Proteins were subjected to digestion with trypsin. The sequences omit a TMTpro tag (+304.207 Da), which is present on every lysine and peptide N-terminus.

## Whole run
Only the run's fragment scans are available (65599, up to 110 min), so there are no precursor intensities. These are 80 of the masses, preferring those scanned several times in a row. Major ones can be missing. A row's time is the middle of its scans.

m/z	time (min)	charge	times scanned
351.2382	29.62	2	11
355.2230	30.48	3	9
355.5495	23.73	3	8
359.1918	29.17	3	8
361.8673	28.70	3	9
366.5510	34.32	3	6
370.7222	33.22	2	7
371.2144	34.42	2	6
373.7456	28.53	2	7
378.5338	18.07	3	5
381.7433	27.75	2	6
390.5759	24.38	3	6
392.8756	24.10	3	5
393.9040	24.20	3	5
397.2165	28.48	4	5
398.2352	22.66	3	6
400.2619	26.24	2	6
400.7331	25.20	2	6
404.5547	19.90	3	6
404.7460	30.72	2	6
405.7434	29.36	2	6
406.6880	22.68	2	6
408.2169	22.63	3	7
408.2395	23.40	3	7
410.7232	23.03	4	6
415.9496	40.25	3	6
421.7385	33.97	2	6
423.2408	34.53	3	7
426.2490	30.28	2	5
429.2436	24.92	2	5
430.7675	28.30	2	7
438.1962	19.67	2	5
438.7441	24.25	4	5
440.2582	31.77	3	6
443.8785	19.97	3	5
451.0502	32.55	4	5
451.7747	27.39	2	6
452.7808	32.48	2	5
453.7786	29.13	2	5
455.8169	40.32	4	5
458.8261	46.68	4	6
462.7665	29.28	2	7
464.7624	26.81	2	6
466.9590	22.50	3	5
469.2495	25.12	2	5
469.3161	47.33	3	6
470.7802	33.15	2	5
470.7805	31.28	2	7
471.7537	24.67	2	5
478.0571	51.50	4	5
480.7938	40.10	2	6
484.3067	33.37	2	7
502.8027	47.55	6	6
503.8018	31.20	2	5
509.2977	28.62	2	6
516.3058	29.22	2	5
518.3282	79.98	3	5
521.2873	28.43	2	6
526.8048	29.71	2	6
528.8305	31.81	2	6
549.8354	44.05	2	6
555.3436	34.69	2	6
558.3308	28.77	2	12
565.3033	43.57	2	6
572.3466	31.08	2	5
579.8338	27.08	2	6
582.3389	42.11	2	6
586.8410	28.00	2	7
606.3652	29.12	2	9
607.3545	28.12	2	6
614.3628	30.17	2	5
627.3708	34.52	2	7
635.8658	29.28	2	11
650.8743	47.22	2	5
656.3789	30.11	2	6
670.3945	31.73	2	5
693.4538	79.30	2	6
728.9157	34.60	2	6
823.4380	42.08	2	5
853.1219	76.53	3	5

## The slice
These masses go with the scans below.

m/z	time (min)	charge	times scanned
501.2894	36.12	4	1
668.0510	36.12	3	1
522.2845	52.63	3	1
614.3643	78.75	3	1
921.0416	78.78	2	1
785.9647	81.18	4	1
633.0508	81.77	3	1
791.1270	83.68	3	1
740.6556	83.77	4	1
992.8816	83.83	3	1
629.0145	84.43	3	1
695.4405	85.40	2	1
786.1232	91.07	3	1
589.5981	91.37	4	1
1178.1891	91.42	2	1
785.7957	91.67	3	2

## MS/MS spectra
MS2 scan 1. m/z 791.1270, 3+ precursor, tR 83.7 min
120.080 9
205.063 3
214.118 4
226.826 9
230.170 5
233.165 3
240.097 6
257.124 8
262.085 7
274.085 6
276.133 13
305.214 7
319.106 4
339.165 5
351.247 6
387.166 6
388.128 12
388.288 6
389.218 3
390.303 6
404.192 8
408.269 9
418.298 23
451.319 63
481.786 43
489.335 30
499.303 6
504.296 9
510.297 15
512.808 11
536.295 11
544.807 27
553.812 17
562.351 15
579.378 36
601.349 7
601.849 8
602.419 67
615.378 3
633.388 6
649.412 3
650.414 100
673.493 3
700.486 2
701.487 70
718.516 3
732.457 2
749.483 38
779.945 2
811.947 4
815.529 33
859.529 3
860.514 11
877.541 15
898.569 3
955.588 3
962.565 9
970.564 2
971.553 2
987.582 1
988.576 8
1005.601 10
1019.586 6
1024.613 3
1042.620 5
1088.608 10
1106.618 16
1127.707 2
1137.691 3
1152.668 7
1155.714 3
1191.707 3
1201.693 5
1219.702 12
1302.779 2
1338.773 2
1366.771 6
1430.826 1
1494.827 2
Sequences that fit:
#1 IAIVNM[+15.9949]GSLFQQVAQK (almost certain)
Peak labels: y(1) 451.319 | y(2) 579.378 | y(3) 650.414 | y(4) 749.483 | y(5) 877.541 | y(6) 1005.601 | y(7) 1152.668 | b(1) 418.298 | b(2) 489.335 | b(3) 602.419 | b(4) 701.487 | b(5) 815.529 | b(6) 962.565 | b(7) 1019.586 | b(8) 1106.618 | b(9) 1219.702 | b(10) 1366.771 | b(11) 1494.827 | y(2)-NH3 562.351 | y(4)-NH3 732.457 | y(5)-NH3 860.514 | y(6)-NH3 988.576 | b(6)-CH4SO 898.569 | b(7)-CH4SO 955.588 | b(8)-CH4SO 1042.620 | b(8)-H2O 1088.608 | b(9)-H2O 1201.693 | b(10)-CH4SO 1302.779 | b(11)-CH4SO 1430.826 | a(1) 390.303 | a(4) 673.493 | a(9) 1191.707 | a(10) 1338.773 | int(M[+15.9949]G) 205.063 | int(VN) 214.118 | int(QQ) 257.124 | int(NM[+15.9949]) 262.085 | int(FQ) 276.133 | int(NM[+15.9949]G) 319.106 | int(LFQ) 389.218 | int(FQQ) 404.192 | immonium F 120.080 | whole tag 305.214

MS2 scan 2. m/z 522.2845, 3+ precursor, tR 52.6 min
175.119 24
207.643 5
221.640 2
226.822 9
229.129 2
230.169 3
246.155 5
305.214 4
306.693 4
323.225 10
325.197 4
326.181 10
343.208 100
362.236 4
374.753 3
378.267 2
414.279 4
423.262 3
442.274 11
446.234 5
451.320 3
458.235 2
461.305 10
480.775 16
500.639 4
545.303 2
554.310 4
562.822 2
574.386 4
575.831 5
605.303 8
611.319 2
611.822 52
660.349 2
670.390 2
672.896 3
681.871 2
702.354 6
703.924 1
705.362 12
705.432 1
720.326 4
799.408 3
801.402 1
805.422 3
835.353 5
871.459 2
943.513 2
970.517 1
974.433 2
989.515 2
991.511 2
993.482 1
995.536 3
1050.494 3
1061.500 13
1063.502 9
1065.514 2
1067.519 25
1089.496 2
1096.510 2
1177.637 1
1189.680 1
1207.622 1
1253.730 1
Sequences that fit:
#1 GVIRDDFDPAR (almost certain)
Peak labels: y(1) 175.119 | y(2) 246.155 | y(3) 343.208 | y(4) 458.235 | y(5) 605.303 | y(6) 720.326 | y(7) 835.353 | b(1) 362.236 | b(2) 461.305 | b(3) 574.386 | b(5) 2+ 423.262 | b(6) 2+ 480.775 | b(7) 2+ 554.310 | b(8) 2+ 611.822 | b(9) 2+ 660.349 | y(2)-NH3 229.129 | y(3)-H2O 325.197 | y(3)-NH3 326.181 | y(8)-NH3 974.433 | b(6)-NH3 943.513 | b(7)-H2O 2+ 545.303 | whole tag 305.214

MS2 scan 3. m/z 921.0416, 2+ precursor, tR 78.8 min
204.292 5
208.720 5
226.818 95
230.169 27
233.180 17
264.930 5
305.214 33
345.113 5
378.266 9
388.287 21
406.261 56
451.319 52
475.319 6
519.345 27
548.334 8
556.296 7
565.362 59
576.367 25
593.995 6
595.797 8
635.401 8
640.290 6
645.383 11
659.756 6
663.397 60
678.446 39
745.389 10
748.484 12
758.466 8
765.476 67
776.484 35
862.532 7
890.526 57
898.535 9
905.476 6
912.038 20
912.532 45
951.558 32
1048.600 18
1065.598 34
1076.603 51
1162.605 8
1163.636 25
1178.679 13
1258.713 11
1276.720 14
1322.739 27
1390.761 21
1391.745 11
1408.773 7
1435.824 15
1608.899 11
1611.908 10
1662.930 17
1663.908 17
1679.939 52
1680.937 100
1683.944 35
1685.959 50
Sequences that fit:
#1 TLGSINWSLNK (almost certain)
Peak labels: y(1) 451.319 | y(2) 565.362 | y(3) 678.446 | y(4) 765.476 | y(5) 951.558 | y(6) 1065.598 | y(7) 1178.679 | y(9) 1322.739 | y(10) 1435.824 | b(1) 406.261 | b(2) 519.345 | b(3) 576.367 | b(4) 663.397 | b(5) 776.484 | b(6) 890.526 | b(7) 1076.603 | b(8) 1163.636 | b(9) 1276.720 | b(10) 1390.761 | y(2)-NH3 548.334 | b(4)-H2O 645.383 | b(5)-H2O 758.466 | b(9)-H2O 1258.713 | a(1) 378.266 | a(4) 635.401 | a(5) 748.484 | a(6) 862.532 | parent-H2O 2+ 912.038 | parent-NH3 2+ 912.532 | whole tag 305.214

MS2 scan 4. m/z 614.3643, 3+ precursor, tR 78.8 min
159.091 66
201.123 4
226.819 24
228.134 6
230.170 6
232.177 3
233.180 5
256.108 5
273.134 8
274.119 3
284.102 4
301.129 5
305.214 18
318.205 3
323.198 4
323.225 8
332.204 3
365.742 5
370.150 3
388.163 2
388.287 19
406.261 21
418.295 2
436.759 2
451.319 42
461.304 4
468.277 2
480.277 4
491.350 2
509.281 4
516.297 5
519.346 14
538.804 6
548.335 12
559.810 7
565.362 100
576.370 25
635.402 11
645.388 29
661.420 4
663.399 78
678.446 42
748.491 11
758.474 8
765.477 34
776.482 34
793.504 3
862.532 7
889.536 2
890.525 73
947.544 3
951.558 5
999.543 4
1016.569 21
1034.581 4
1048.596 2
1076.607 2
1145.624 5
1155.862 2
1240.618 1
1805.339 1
The same neutral mass as scan 3, in a different charge state and at about the same time. Recurring here: that scan's b(5), b(6), b(7), y(1), y(2), y(3), y(4) and y(5).
Sequences that fit:
#1 TLGSINWSLNK (almost certain)
Peak labels: y(1) 451.319 | y(2) 565.362 | y(3) 678.446 | y(4) 765.477 | y(5) 951.558 | b(1) 406.261 | b(2) 519.346 | b(3) 576.370 | b(4) 663.399 | b(5) 776.482 | b(6) 890.525 | b(7) 1076.607 | y(2)-NH3 548.335 | y(3)-NH3 661.420 | b(4)-H2O 645.388 | b(5)-H2O 758.474 | b(8)-H2O 1145.624 | a(2) 491.350 | a(4) 635.402 | a(5) 748.491 | a(6) 862.532 | int(SI) 201.123 | int(IN) 228.134 | int(WS-H2O) 256.108 | int(NW-CO) 273.134 | int(WS) 274.119 | int(NW) 301.129 | int(NWS-H2O) 370.150 | int(NWS) 388.163 | immonium W 159.091 | whole tag 305.214

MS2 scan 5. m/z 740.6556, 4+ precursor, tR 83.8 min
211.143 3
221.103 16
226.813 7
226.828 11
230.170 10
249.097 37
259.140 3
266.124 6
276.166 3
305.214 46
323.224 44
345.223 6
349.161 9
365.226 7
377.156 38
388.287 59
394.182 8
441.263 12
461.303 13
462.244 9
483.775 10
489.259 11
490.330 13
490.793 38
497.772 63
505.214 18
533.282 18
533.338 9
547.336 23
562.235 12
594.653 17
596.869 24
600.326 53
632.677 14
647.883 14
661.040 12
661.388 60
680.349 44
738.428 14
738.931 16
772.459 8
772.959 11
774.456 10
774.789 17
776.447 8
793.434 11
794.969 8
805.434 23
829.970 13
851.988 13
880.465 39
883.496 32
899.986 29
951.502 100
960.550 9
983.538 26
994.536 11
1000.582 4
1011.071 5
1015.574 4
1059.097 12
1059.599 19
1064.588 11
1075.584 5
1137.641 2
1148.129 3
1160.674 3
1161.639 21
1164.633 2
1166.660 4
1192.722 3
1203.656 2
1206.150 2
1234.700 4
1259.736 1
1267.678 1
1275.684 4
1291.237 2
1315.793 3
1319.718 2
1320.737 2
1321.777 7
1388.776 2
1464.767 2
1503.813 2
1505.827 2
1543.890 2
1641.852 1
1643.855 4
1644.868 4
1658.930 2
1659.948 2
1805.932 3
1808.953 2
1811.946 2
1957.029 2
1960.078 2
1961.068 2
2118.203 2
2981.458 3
Sequences that fit:
#1 QHQQ[-17.0265]GKPTSTNPIASIFAWTR (less likely)
#2 Q[-17.0265]HQQGKPTSTNPIASIFAWTR (less likely)
#3 QHQ[-17.0265]QGKPTSTNPIASIFAWTR (less likely)
The fragments leave the site open.
Peak labels for the first candidate: y(2) 276.166 | y(3) 462.244 | y(4) 533.282 | y(5) 680.349 | y(6) 793.434 | y(7) 880.465 | y(8) 951.502 | y(9) 1064.588 | y(10) 1161.639 | y(11) 1275.684 | b(11) 2+ 899.986 | b(11) 3+ 600.326 | b(12) 3+ 632.677 | y(2)-NH3 259.140 | y(15)-H2O 1643.855 | b(15)-NH3 2+ 1075.584 | int(HQQ[-17.0265]) 377.156 | whole tag 305.214 | y(15)-H2O isotope 1644.868

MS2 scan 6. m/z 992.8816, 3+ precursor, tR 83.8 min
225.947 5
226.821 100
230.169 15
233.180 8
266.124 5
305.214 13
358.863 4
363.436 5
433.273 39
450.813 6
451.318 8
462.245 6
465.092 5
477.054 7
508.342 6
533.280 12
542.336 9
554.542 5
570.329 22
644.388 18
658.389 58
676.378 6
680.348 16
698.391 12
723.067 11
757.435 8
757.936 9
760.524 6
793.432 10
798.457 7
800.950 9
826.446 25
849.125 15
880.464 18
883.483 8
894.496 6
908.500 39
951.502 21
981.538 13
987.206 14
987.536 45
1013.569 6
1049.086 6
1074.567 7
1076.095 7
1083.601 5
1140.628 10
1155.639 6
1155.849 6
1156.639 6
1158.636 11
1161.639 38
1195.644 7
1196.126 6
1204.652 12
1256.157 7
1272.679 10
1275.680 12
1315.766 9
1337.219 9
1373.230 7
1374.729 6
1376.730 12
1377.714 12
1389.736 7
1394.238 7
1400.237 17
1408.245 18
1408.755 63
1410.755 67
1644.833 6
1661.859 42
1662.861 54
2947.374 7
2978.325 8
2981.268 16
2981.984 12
Sequences that fit:
#1 QHQQGKPTSTNPIASIFAWTR (almost certain)
Peak labels: y(3) 462.245 | y(4) 533.280 | y(5) 680.348 | y(6) 793.432 | y(7) 880.464 | y(8) 951.502 | y(10) 1161.639 | y(11) 1275.680 | y(12) 1376.730 | y(15) 1661.859 | y(17) 2+ 1076.095 | y(20) 2+ 1272.679 | b(1) 433.273 | b(2) 570.329 | b(3) 698.391 | b(4) 826.446 | b(6) 1315.766 | b(6) 2+ 658.389 | b(8) 2+ 757.435 | b(9) 2+ 800.950 | b(11) 2+ 908.500 | b(13) 2+ 1013.569 | b(14) 2+ 1049.086 | y(15)-NH3 1644.833 | y(19)-NH3 2+ 1195.644 | b(15)-H2O 2+ 1083.601 | b(16)-NH3 2+ 1140.628 | a(2) 542.336 | a(4) 798.457 | parent-NH3 3+ 987.206 | int(HQ) 266.124 | whole tag 305.214 | b(8) 2+ isotope 757.936 | parent-NH3 3+ isotope 987.536 | y(15) isotope 1662.861

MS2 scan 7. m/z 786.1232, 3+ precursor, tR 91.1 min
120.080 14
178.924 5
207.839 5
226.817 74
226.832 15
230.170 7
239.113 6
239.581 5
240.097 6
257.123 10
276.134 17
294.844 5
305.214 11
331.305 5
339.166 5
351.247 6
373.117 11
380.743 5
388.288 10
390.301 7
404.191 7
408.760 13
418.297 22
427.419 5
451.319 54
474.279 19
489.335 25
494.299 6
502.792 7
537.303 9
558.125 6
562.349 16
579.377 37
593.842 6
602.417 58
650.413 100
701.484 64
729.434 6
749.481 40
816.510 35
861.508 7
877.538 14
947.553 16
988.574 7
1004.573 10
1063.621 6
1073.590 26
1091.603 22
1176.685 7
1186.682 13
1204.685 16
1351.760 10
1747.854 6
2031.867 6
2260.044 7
Against scan 1, the neutral mass is about 15.01 Da lighter. The peaks in common include that scan's b(2), b(3), b(4), y(1), y(2), y(3), y(4) and y(5). Shifted by that mass: that scan's b(6) to 947.553, b(7) to 1004.573, b(8) to 1091.603, b(9) to 1204.685, b(10) to 1351.760.
Sequences that fit:
#1 IAIVN[+0.9840]MGSLFQQVAQK (almost certain)
Peak labels: y(1) 451.319 | y(2) 579.377 | y(3) 650.413 | y(4) 749.481 | y(5) 877.538 | b(1) 418.297 | b(2) 489.335 | b(3) 602.417 | b(4) 701.484 | b(5) 816.510 | b(6) 947.553 | b(7) 1004.573 | b(8) 1091.603 | b(9) 1204.685 | b(10) 1351.760 | y(2)-NH3 562.349 | y(6)-NH3 988.574 | b(8)-H2O 1073.590 | b(9)-H2O 1186.682 | a(1) 390.301 | int(QQ) 257.123 | int(FQ) 276.134 | int(FQQ) 404.191 | immonium F 120.080 | whole tag 305.214

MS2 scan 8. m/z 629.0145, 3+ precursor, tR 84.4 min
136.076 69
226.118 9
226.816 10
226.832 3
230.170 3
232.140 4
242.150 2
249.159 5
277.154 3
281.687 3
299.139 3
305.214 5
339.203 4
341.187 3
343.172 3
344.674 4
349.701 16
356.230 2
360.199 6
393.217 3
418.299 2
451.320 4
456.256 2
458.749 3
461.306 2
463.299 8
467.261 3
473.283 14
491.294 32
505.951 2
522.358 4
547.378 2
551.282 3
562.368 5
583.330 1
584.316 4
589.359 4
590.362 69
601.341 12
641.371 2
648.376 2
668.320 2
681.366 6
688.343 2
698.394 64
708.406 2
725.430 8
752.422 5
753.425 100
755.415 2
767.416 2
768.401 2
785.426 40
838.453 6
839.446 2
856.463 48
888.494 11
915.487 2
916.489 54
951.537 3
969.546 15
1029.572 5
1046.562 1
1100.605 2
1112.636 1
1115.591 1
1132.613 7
Sequences that fit:
#1 WVYYLASPQLQGR (almost certain)
Peak labels: y(2) 232.140 | y(3) 360.199 | y(4) 473.283 | y(5) 601.341 | y(6) 698.394 | y(6) 2+ 349.701 | y(7) 785.426 | y(7) 2+ 393.217 | y(8) 856.463 | y(9) 969.546 | y(10) 1132.613 | b(1) 491.294 | b(2) 590.362 | b(3) 753.425 | b(4) 916.489 | b(5) 1029.572 | b(6) 1100.605 | y(3)-NH3 343.172 | y(4)-NH3 456.256 | y(5)-NH3 584.316 | y(6)-NH3 681.366 | y(6)-NH3 2+ 341.187 | y(7)-H2O 767.416 | y(7)-NH3 768.401 | y(8)-H2O 838.453 | y(9)-H2O 951.537 | y(10)-NH3 1115.591 | a(1) 463.299 | a(2) 562.368 | a(3) 725.430 | a(4) 888.494 | int(PQ) 226.118 | int(QL) 242.150 | int(YL-CO) 249.159 | int(YL) 277.154 | int(PQL) 339.203 | int(PQLQ) 467.261 | immonium Y 136.076 | whole tag 305.214

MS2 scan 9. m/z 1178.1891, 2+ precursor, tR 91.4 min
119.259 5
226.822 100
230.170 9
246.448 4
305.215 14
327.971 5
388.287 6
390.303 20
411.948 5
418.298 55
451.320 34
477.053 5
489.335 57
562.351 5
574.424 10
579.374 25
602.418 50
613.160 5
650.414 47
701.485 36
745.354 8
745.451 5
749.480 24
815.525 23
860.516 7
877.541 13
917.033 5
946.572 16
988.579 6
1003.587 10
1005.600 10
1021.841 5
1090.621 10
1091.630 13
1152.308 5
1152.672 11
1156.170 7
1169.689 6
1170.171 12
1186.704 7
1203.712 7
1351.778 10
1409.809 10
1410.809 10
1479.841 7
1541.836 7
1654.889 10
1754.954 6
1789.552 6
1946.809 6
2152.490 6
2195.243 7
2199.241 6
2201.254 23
Compared with scan 7, this peptide measures about 0.98 Da lighter. Shared peaks include that scan's b(2), b(3), b(4), y(1), y(2), y(3), y(4) and y(5). Shifted by that mass: scan 7's b(5) to 815.525, b(6) to 946.572, b(7) to 1003.587, b(8) to 1090.621, b(9) to 1203.712.
Sequences that fit:
#1 IAIVNMGSLFQQVAQK (almost certain)
Peak labels: y(1) 451.320 | y(2) 579.374 | y(3) 650.414 | y(4) 749.480 | y(5) 877.541 | y(6) 1005.600 | y(7) 1152.672 | y(10) 1409.809 | y(12) 1654.889 | b(1) 418.298 | b(2) 489.335 | b(3) 602.418 | b(4) 701.485 | b(5) 815.525 | b(6) 946.572 | b(7) 1003.587 | b(8) 1090.621 | b(9) 1203.712 | y(2)-NH3 562.351 | y(5)-NH3 860.516 | y(6)-NH3 988.579 | a(1) 390.303 | a(3) 574.424 | parent-NH3 2+ 1169.689 | whole tag 305.215 | b(8) isotope 1091.630 | y(10) isotope 1410.809

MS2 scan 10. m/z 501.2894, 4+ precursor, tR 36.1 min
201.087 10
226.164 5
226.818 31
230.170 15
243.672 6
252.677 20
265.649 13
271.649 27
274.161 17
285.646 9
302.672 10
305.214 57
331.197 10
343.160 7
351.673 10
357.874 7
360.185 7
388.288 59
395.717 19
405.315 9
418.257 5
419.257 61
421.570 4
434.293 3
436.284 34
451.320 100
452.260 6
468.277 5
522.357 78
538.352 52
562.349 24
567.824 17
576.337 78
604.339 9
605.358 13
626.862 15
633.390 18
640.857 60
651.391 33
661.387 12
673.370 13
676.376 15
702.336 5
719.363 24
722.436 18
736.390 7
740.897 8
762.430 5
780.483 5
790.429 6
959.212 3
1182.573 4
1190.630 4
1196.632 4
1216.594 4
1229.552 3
Sequences that fit:
#1 NQGDKEAEAK (almost certain)
Peak labels: y(1) 451.320 | y(1) 2+ 226.164 | y(2) 522.357 | y(4) 722.436 | b(1) 419.257 | b(3) 604.339 | b(4) 719.363 | b(5) 2+ 576.337 | b(6) 2+ 640.857 | b(7) 2+ 676.376 | b(8) 2+ 740.897 | y(1)-NH3 434.293 | y(3)-H2O 633.390 | b(4)-NH3 702.336 | b(5)-NH3 2+ 567.824 | int(EA) 201.087 | int(KE) 562.349 | int(GDK) 605.358 | int(KEAE) 762.430 | whole tag 305.214

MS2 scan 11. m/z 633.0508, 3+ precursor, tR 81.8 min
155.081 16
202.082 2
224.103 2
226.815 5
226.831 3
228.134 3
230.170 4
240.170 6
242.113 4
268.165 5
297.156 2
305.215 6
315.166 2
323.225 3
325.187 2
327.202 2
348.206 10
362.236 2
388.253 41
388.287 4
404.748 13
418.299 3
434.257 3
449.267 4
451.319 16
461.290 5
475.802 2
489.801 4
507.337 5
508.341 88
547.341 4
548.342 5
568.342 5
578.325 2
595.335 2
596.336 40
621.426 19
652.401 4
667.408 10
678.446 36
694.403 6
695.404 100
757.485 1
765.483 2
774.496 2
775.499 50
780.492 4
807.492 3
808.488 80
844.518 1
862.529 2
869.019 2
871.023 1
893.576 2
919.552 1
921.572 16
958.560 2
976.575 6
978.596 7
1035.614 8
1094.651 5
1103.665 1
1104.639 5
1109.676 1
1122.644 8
Sequences that fit:
#1 GSFVLLGGSPGIGK (almost certain)
Peak labels: y(1) 451.319 | y(2) 508.341 | y(3) 621.426 | y(4) 678.446 | y(5) 775.499 | y(5) 2+ 388.253 | y(6) 862.529 | y(7) 919.552 | y(8) 976.575 | b(1) 362.236 | b(2) 449.267 | b(3) 596.336 | b(4) 695.404 | b(5) 808.488 | b(6) 921.572 | b(7) 978.596 | b(8) 1035.614 | b(9) 1122.644 | y(6)-H2O 844.518 | y(8)-H2O 958.560 | b(3)-H2O 578.325 | b(9)-H2O 1104.639 | a(3) 568.342 | a(4) 667.408 | a(5) 780.492 | a(6) 893.576 | a(9) 1094.651 | int(PG) 155.081 | int(GGS) 202.082 | int(GSP-H2O) 224.103 | int(LGG) 228.134 | int(GSP) 242.113 | int(PGI) 268.165 | int(LGGS) 315.166 | int(PGIG) 325.187 | whole tag 305.215

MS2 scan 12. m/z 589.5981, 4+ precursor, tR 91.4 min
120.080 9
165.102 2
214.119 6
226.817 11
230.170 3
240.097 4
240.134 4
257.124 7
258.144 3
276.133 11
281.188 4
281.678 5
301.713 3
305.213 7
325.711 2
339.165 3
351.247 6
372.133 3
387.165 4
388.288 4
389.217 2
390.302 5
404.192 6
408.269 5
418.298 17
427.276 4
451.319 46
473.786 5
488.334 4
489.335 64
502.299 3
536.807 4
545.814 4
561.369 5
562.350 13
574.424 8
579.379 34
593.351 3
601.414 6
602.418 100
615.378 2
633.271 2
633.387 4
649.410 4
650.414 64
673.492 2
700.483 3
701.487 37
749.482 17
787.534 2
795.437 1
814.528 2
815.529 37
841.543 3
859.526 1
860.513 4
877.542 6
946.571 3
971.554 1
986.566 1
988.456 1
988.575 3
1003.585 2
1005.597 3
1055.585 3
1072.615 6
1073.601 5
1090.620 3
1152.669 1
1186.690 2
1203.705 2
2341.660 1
Same neutral mass as scan 9, in a different charge state and at about the same time. Shared peaks include that scan's b(9), y(1), y(2), y(3), y(4), y(5), y(6) and y(7).
Sequences that fit:
#1 IAIVNMGSLFQQVAQK (almost certain)
Peak labels: y(1) 451.319 | y(2) 579.379 | y(3) 650.414 | y(3) 2+ 325.711 | y(4) 749.482 | y(5) 877.542 | y(6) 1005.597 | y(7) 1152.669 | b(1) 418.298 | b(2) 489.335 | b(3) 602.418 | b(4) 701.487 | b(5) 815.529 | b(6) 946.571 | b(7) 1003.585 | b(8) 1090.620 | b(9) 1203.705 | y(2)-H2O 561.369 | y(2)-NH3 562.350 | y(2)-NH3 2+ 281.678 | y(5)-NH3 860.513 | y(6)-NH3 988.575 | b(7)-NH3 986.566 | b(8)-H2O 1072.615 | b(8)-NH3 1073.601 | b(9)-NH3 1186.690 | a(1) 390.302 | a(3) 574.424 | a(4) 673.492 | a(5) 787.534 | int(VN) 214.119 | int(GSL-H2O) 240.134 | int(QQ) 257.124 | int(GSL) 258.144 | int(FQ) 276.133 | int(LFQ) 389.217 | int(FQQ) 404.192 | immonium F 120.080 | whole tag 305.213

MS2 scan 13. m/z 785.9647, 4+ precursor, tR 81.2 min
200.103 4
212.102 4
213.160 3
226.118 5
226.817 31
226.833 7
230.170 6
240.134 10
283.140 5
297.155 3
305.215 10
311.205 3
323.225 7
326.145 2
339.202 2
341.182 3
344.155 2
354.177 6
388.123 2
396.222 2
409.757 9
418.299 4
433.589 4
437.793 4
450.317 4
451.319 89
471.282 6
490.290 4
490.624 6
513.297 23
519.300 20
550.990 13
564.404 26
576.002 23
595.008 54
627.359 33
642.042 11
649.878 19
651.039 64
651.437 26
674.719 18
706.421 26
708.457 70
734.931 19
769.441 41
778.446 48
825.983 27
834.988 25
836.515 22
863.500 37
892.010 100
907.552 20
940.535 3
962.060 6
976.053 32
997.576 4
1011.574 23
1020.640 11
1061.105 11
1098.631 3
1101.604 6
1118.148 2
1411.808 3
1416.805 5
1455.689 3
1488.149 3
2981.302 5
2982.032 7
Sequences that fit:
#1 KHGGFYLGSIGGPAAVLAQGSIK (almost certain)
Peak labels: y(1) 451.319 | y(2) 564.404 | y(3) 651.437 | y(4) 708.457 | y(5) 836.515 | y(6) 907.552 | y(7) 1020.640 | b(2) 2+ 437.793 | b(3) 3+ 311.205 | b(6) 2+ 649.878 | b(6) 3+ 433.589 | b(7) 2+ 706.421 | b(7) 3+ 471.282 | b(8) 2+ 734.931 | b(8) 3+ 490.290 | b(9) 2+ 778.446 | b(9) 3+ 519.300 | b(10) 2+ 834.988 | b(11) 2+ 863.500 | b(11) 3+ 576.002 | b(12) 2+ 892.010 | b(12) 3+ 595.008 | b(13) 2+ 940.535 | b(13) 3+ 627.359 | b(14) 2+ 976.053 | b(14) 3+ 651.039 | b(15) 2+ 1011.574 | b(15) 3+ 674.719 | b(16) 2+ 1061.105 | y(5)-H2O 2+ 409.757 | b(9)-H2O 2+ 769.441 | b(10)-H2O 2+ 825.983 | int(AQ) 200.103 | int(GGP) 212.102 | int(VL) 213.160 | int(GPA) 226.118 | int(PAA) 240.134 | int(GGPA) 283.140 | int(GPAA) 297.155 | int(PAAV) 339.202 | int(AQGS) 344.155 | whole tag 305.215 | b(8) 3+ isotope 490.624

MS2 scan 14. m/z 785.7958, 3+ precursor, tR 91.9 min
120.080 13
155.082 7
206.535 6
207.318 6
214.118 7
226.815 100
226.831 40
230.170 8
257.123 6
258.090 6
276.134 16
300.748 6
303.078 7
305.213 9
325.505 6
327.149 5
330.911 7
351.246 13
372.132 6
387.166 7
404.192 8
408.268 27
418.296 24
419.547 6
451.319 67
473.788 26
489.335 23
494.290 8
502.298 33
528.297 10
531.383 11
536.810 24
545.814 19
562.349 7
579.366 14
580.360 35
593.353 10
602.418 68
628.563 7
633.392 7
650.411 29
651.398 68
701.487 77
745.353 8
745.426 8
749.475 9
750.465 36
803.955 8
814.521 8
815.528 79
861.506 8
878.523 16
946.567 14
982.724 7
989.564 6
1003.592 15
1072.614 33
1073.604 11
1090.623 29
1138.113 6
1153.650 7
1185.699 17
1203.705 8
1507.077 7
Same neutral mass as scan 9, at another charge. Shared peaks include scan 9's b(5), b(6), b(7), b(8), b(9), y(1), y(3) and y(4).
Sequences that fit:
#1 IAIVNMGSLFQQVAQK (almost certain)
Peak labels: y(1) 451.319 | y(3) 650.411 | y(4) 749.475 | b(1) 418.296 | b(2) 489.335 | b(3) 602.418 | b(4) 701.487 | b(5) 815.528 | b(6) 946.567 | b(7) 1003.592 | b(8) 1090.623 | b(9) 1203.705 | y(2)-NH3 562.349 | b(8)-H2O 1072.614 | b(8)-NH3 1073.604 | b(9)-H2O 1185.699 | int(VN) 214.118 | int(QQ) 257.123 | int(FQ) 276.134 | int(FQQ) 404.192 | immonium F 120.080 | whole tag 305.213

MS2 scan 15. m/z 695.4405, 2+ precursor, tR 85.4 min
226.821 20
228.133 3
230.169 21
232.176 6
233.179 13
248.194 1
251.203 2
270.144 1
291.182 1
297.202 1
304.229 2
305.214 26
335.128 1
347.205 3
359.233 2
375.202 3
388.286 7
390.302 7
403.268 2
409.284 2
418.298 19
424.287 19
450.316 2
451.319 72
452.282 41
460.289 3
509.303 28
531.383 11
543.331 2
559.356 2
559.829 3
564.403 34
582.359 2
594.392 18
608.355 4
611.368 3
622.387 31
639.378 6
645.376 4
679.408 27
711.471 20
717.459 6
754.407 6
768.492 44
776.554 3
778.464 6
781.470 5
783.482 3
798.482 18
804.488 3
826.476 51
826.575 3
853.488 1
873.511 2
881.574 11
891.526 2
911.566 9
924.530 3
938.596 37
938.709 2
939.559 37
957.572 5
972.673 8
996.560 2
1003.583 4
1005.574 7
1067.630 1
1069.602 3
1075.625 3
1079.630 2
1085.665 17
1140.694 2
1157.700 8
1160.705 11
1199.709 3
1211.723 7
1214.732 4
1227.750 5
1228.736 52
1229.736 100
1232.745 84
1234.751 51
Sequences that fit:
#1 FGLGFIK (almost certain)
Peak labels: y(1) 451.319 | y(2) 564.403 | y(3) 711.471 | y(4) 768.492 | y(5) 881.574 | y(6) 938.596 | b(1) 452.282 | b(2) 509.303 | b(3) 622.387 | b(4) 679.408 | b(5) 826.476 | b(6) 939.559 | a(1) 424.287 | a(3) 594.392 | a(5) 798.482 | a(6) 911.566 | int(GLG) 228.133 | int(GLGF) 375.202 | whole tag 305.214

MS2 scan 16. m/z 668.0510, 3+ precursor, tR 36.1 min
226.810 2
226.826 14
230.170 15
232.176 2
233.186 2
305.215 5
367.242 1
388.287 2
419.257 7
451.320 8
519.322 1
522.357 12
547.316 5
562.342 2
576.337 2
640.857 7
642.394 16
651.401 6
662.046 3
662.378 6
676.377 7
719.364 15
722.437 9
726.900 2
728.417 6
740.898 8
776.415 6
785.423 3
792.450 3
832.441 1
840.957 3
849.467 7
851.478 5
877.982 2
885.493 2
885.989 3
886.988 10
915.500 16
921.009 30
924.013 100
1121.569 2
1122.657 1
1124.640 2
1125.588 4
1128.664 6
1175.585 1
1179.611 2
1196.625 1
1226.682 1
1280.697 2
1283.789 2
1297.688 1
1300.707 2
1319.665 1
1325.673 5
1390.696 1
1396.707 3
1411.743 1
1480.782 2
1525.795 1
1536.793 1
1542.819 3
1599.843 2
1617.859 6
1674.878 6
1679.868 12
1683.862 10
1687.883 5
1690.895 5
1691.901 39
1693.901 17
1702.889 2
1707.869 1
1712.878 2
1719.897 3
Same neutral mass as scan 10, in a different charge state and at about the same time. Recurring here: that scan's b(4), b(5) 2+, b(6) 2+, b(7) 2+, b(8) 2+, y(1), y(2) and y(4).
Sequences that fit:
#1 NQGDKEAEAK (almost certain)
Peak labels: y(1) 451.320 | y(2) 522.357 | y(3) 651.401 | y(4) 722.437 | y(5) 851.478 | y(6) 1283.789 | y(6) 2+ 642.394 | y(8) 2+ 728.417 | y(9) 2+ 792.450 | b(1) 419.257 | b(2) 547.316 | b(4) 719.364 | b(5) 2+ 576.337 | b(6) 1280.697 | b(6) 2+ 640.857 | b(7) 2+ 676.377 | b(8) 1480.782 | b(8) 2+ 740.898 | b(9) 2+ 776.415 | a(2) 519.322 | parent-H2O 3+ 662.046 | parent-NH3 3+ 662.378 | whole tag 305.215

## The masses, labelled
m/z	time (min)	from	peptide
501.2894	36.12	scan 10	NQGDKEAEAK
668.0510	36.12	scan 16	NQGDKEAEAK
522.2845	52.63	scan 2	GVIRDDFDPAR
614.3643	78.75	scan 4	TLGSINWSLNK
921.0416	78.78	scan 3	TLGSINWSLNK
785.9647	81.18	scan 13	KHGGFYLGSIGGPAAVLAQGSIK
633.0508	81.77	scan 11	GSFVLLGGSPGIGK
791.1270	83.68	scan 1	IAIVNM[+15.9949]GSLFQQVAQK
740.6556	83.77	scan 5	QHQQ[-17.0265]GKPTSTNPIASIFAWTR (only a guess)
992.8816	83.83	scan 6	QHQQGKPTSTNPIASIFAWTR
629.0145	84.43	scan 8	WVYYLASPQLQGR
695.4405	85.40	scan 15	FGLGFIK
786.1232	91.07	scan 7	IAIVN[+0.9840]MGSLFQQVAQK
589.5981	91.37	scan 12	IAIVNMGSLFQQVAQK
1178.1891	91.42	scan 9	IAIVNMGSLFQQVAQK
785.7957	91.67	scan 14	IAIVNMGSLFQQVAQK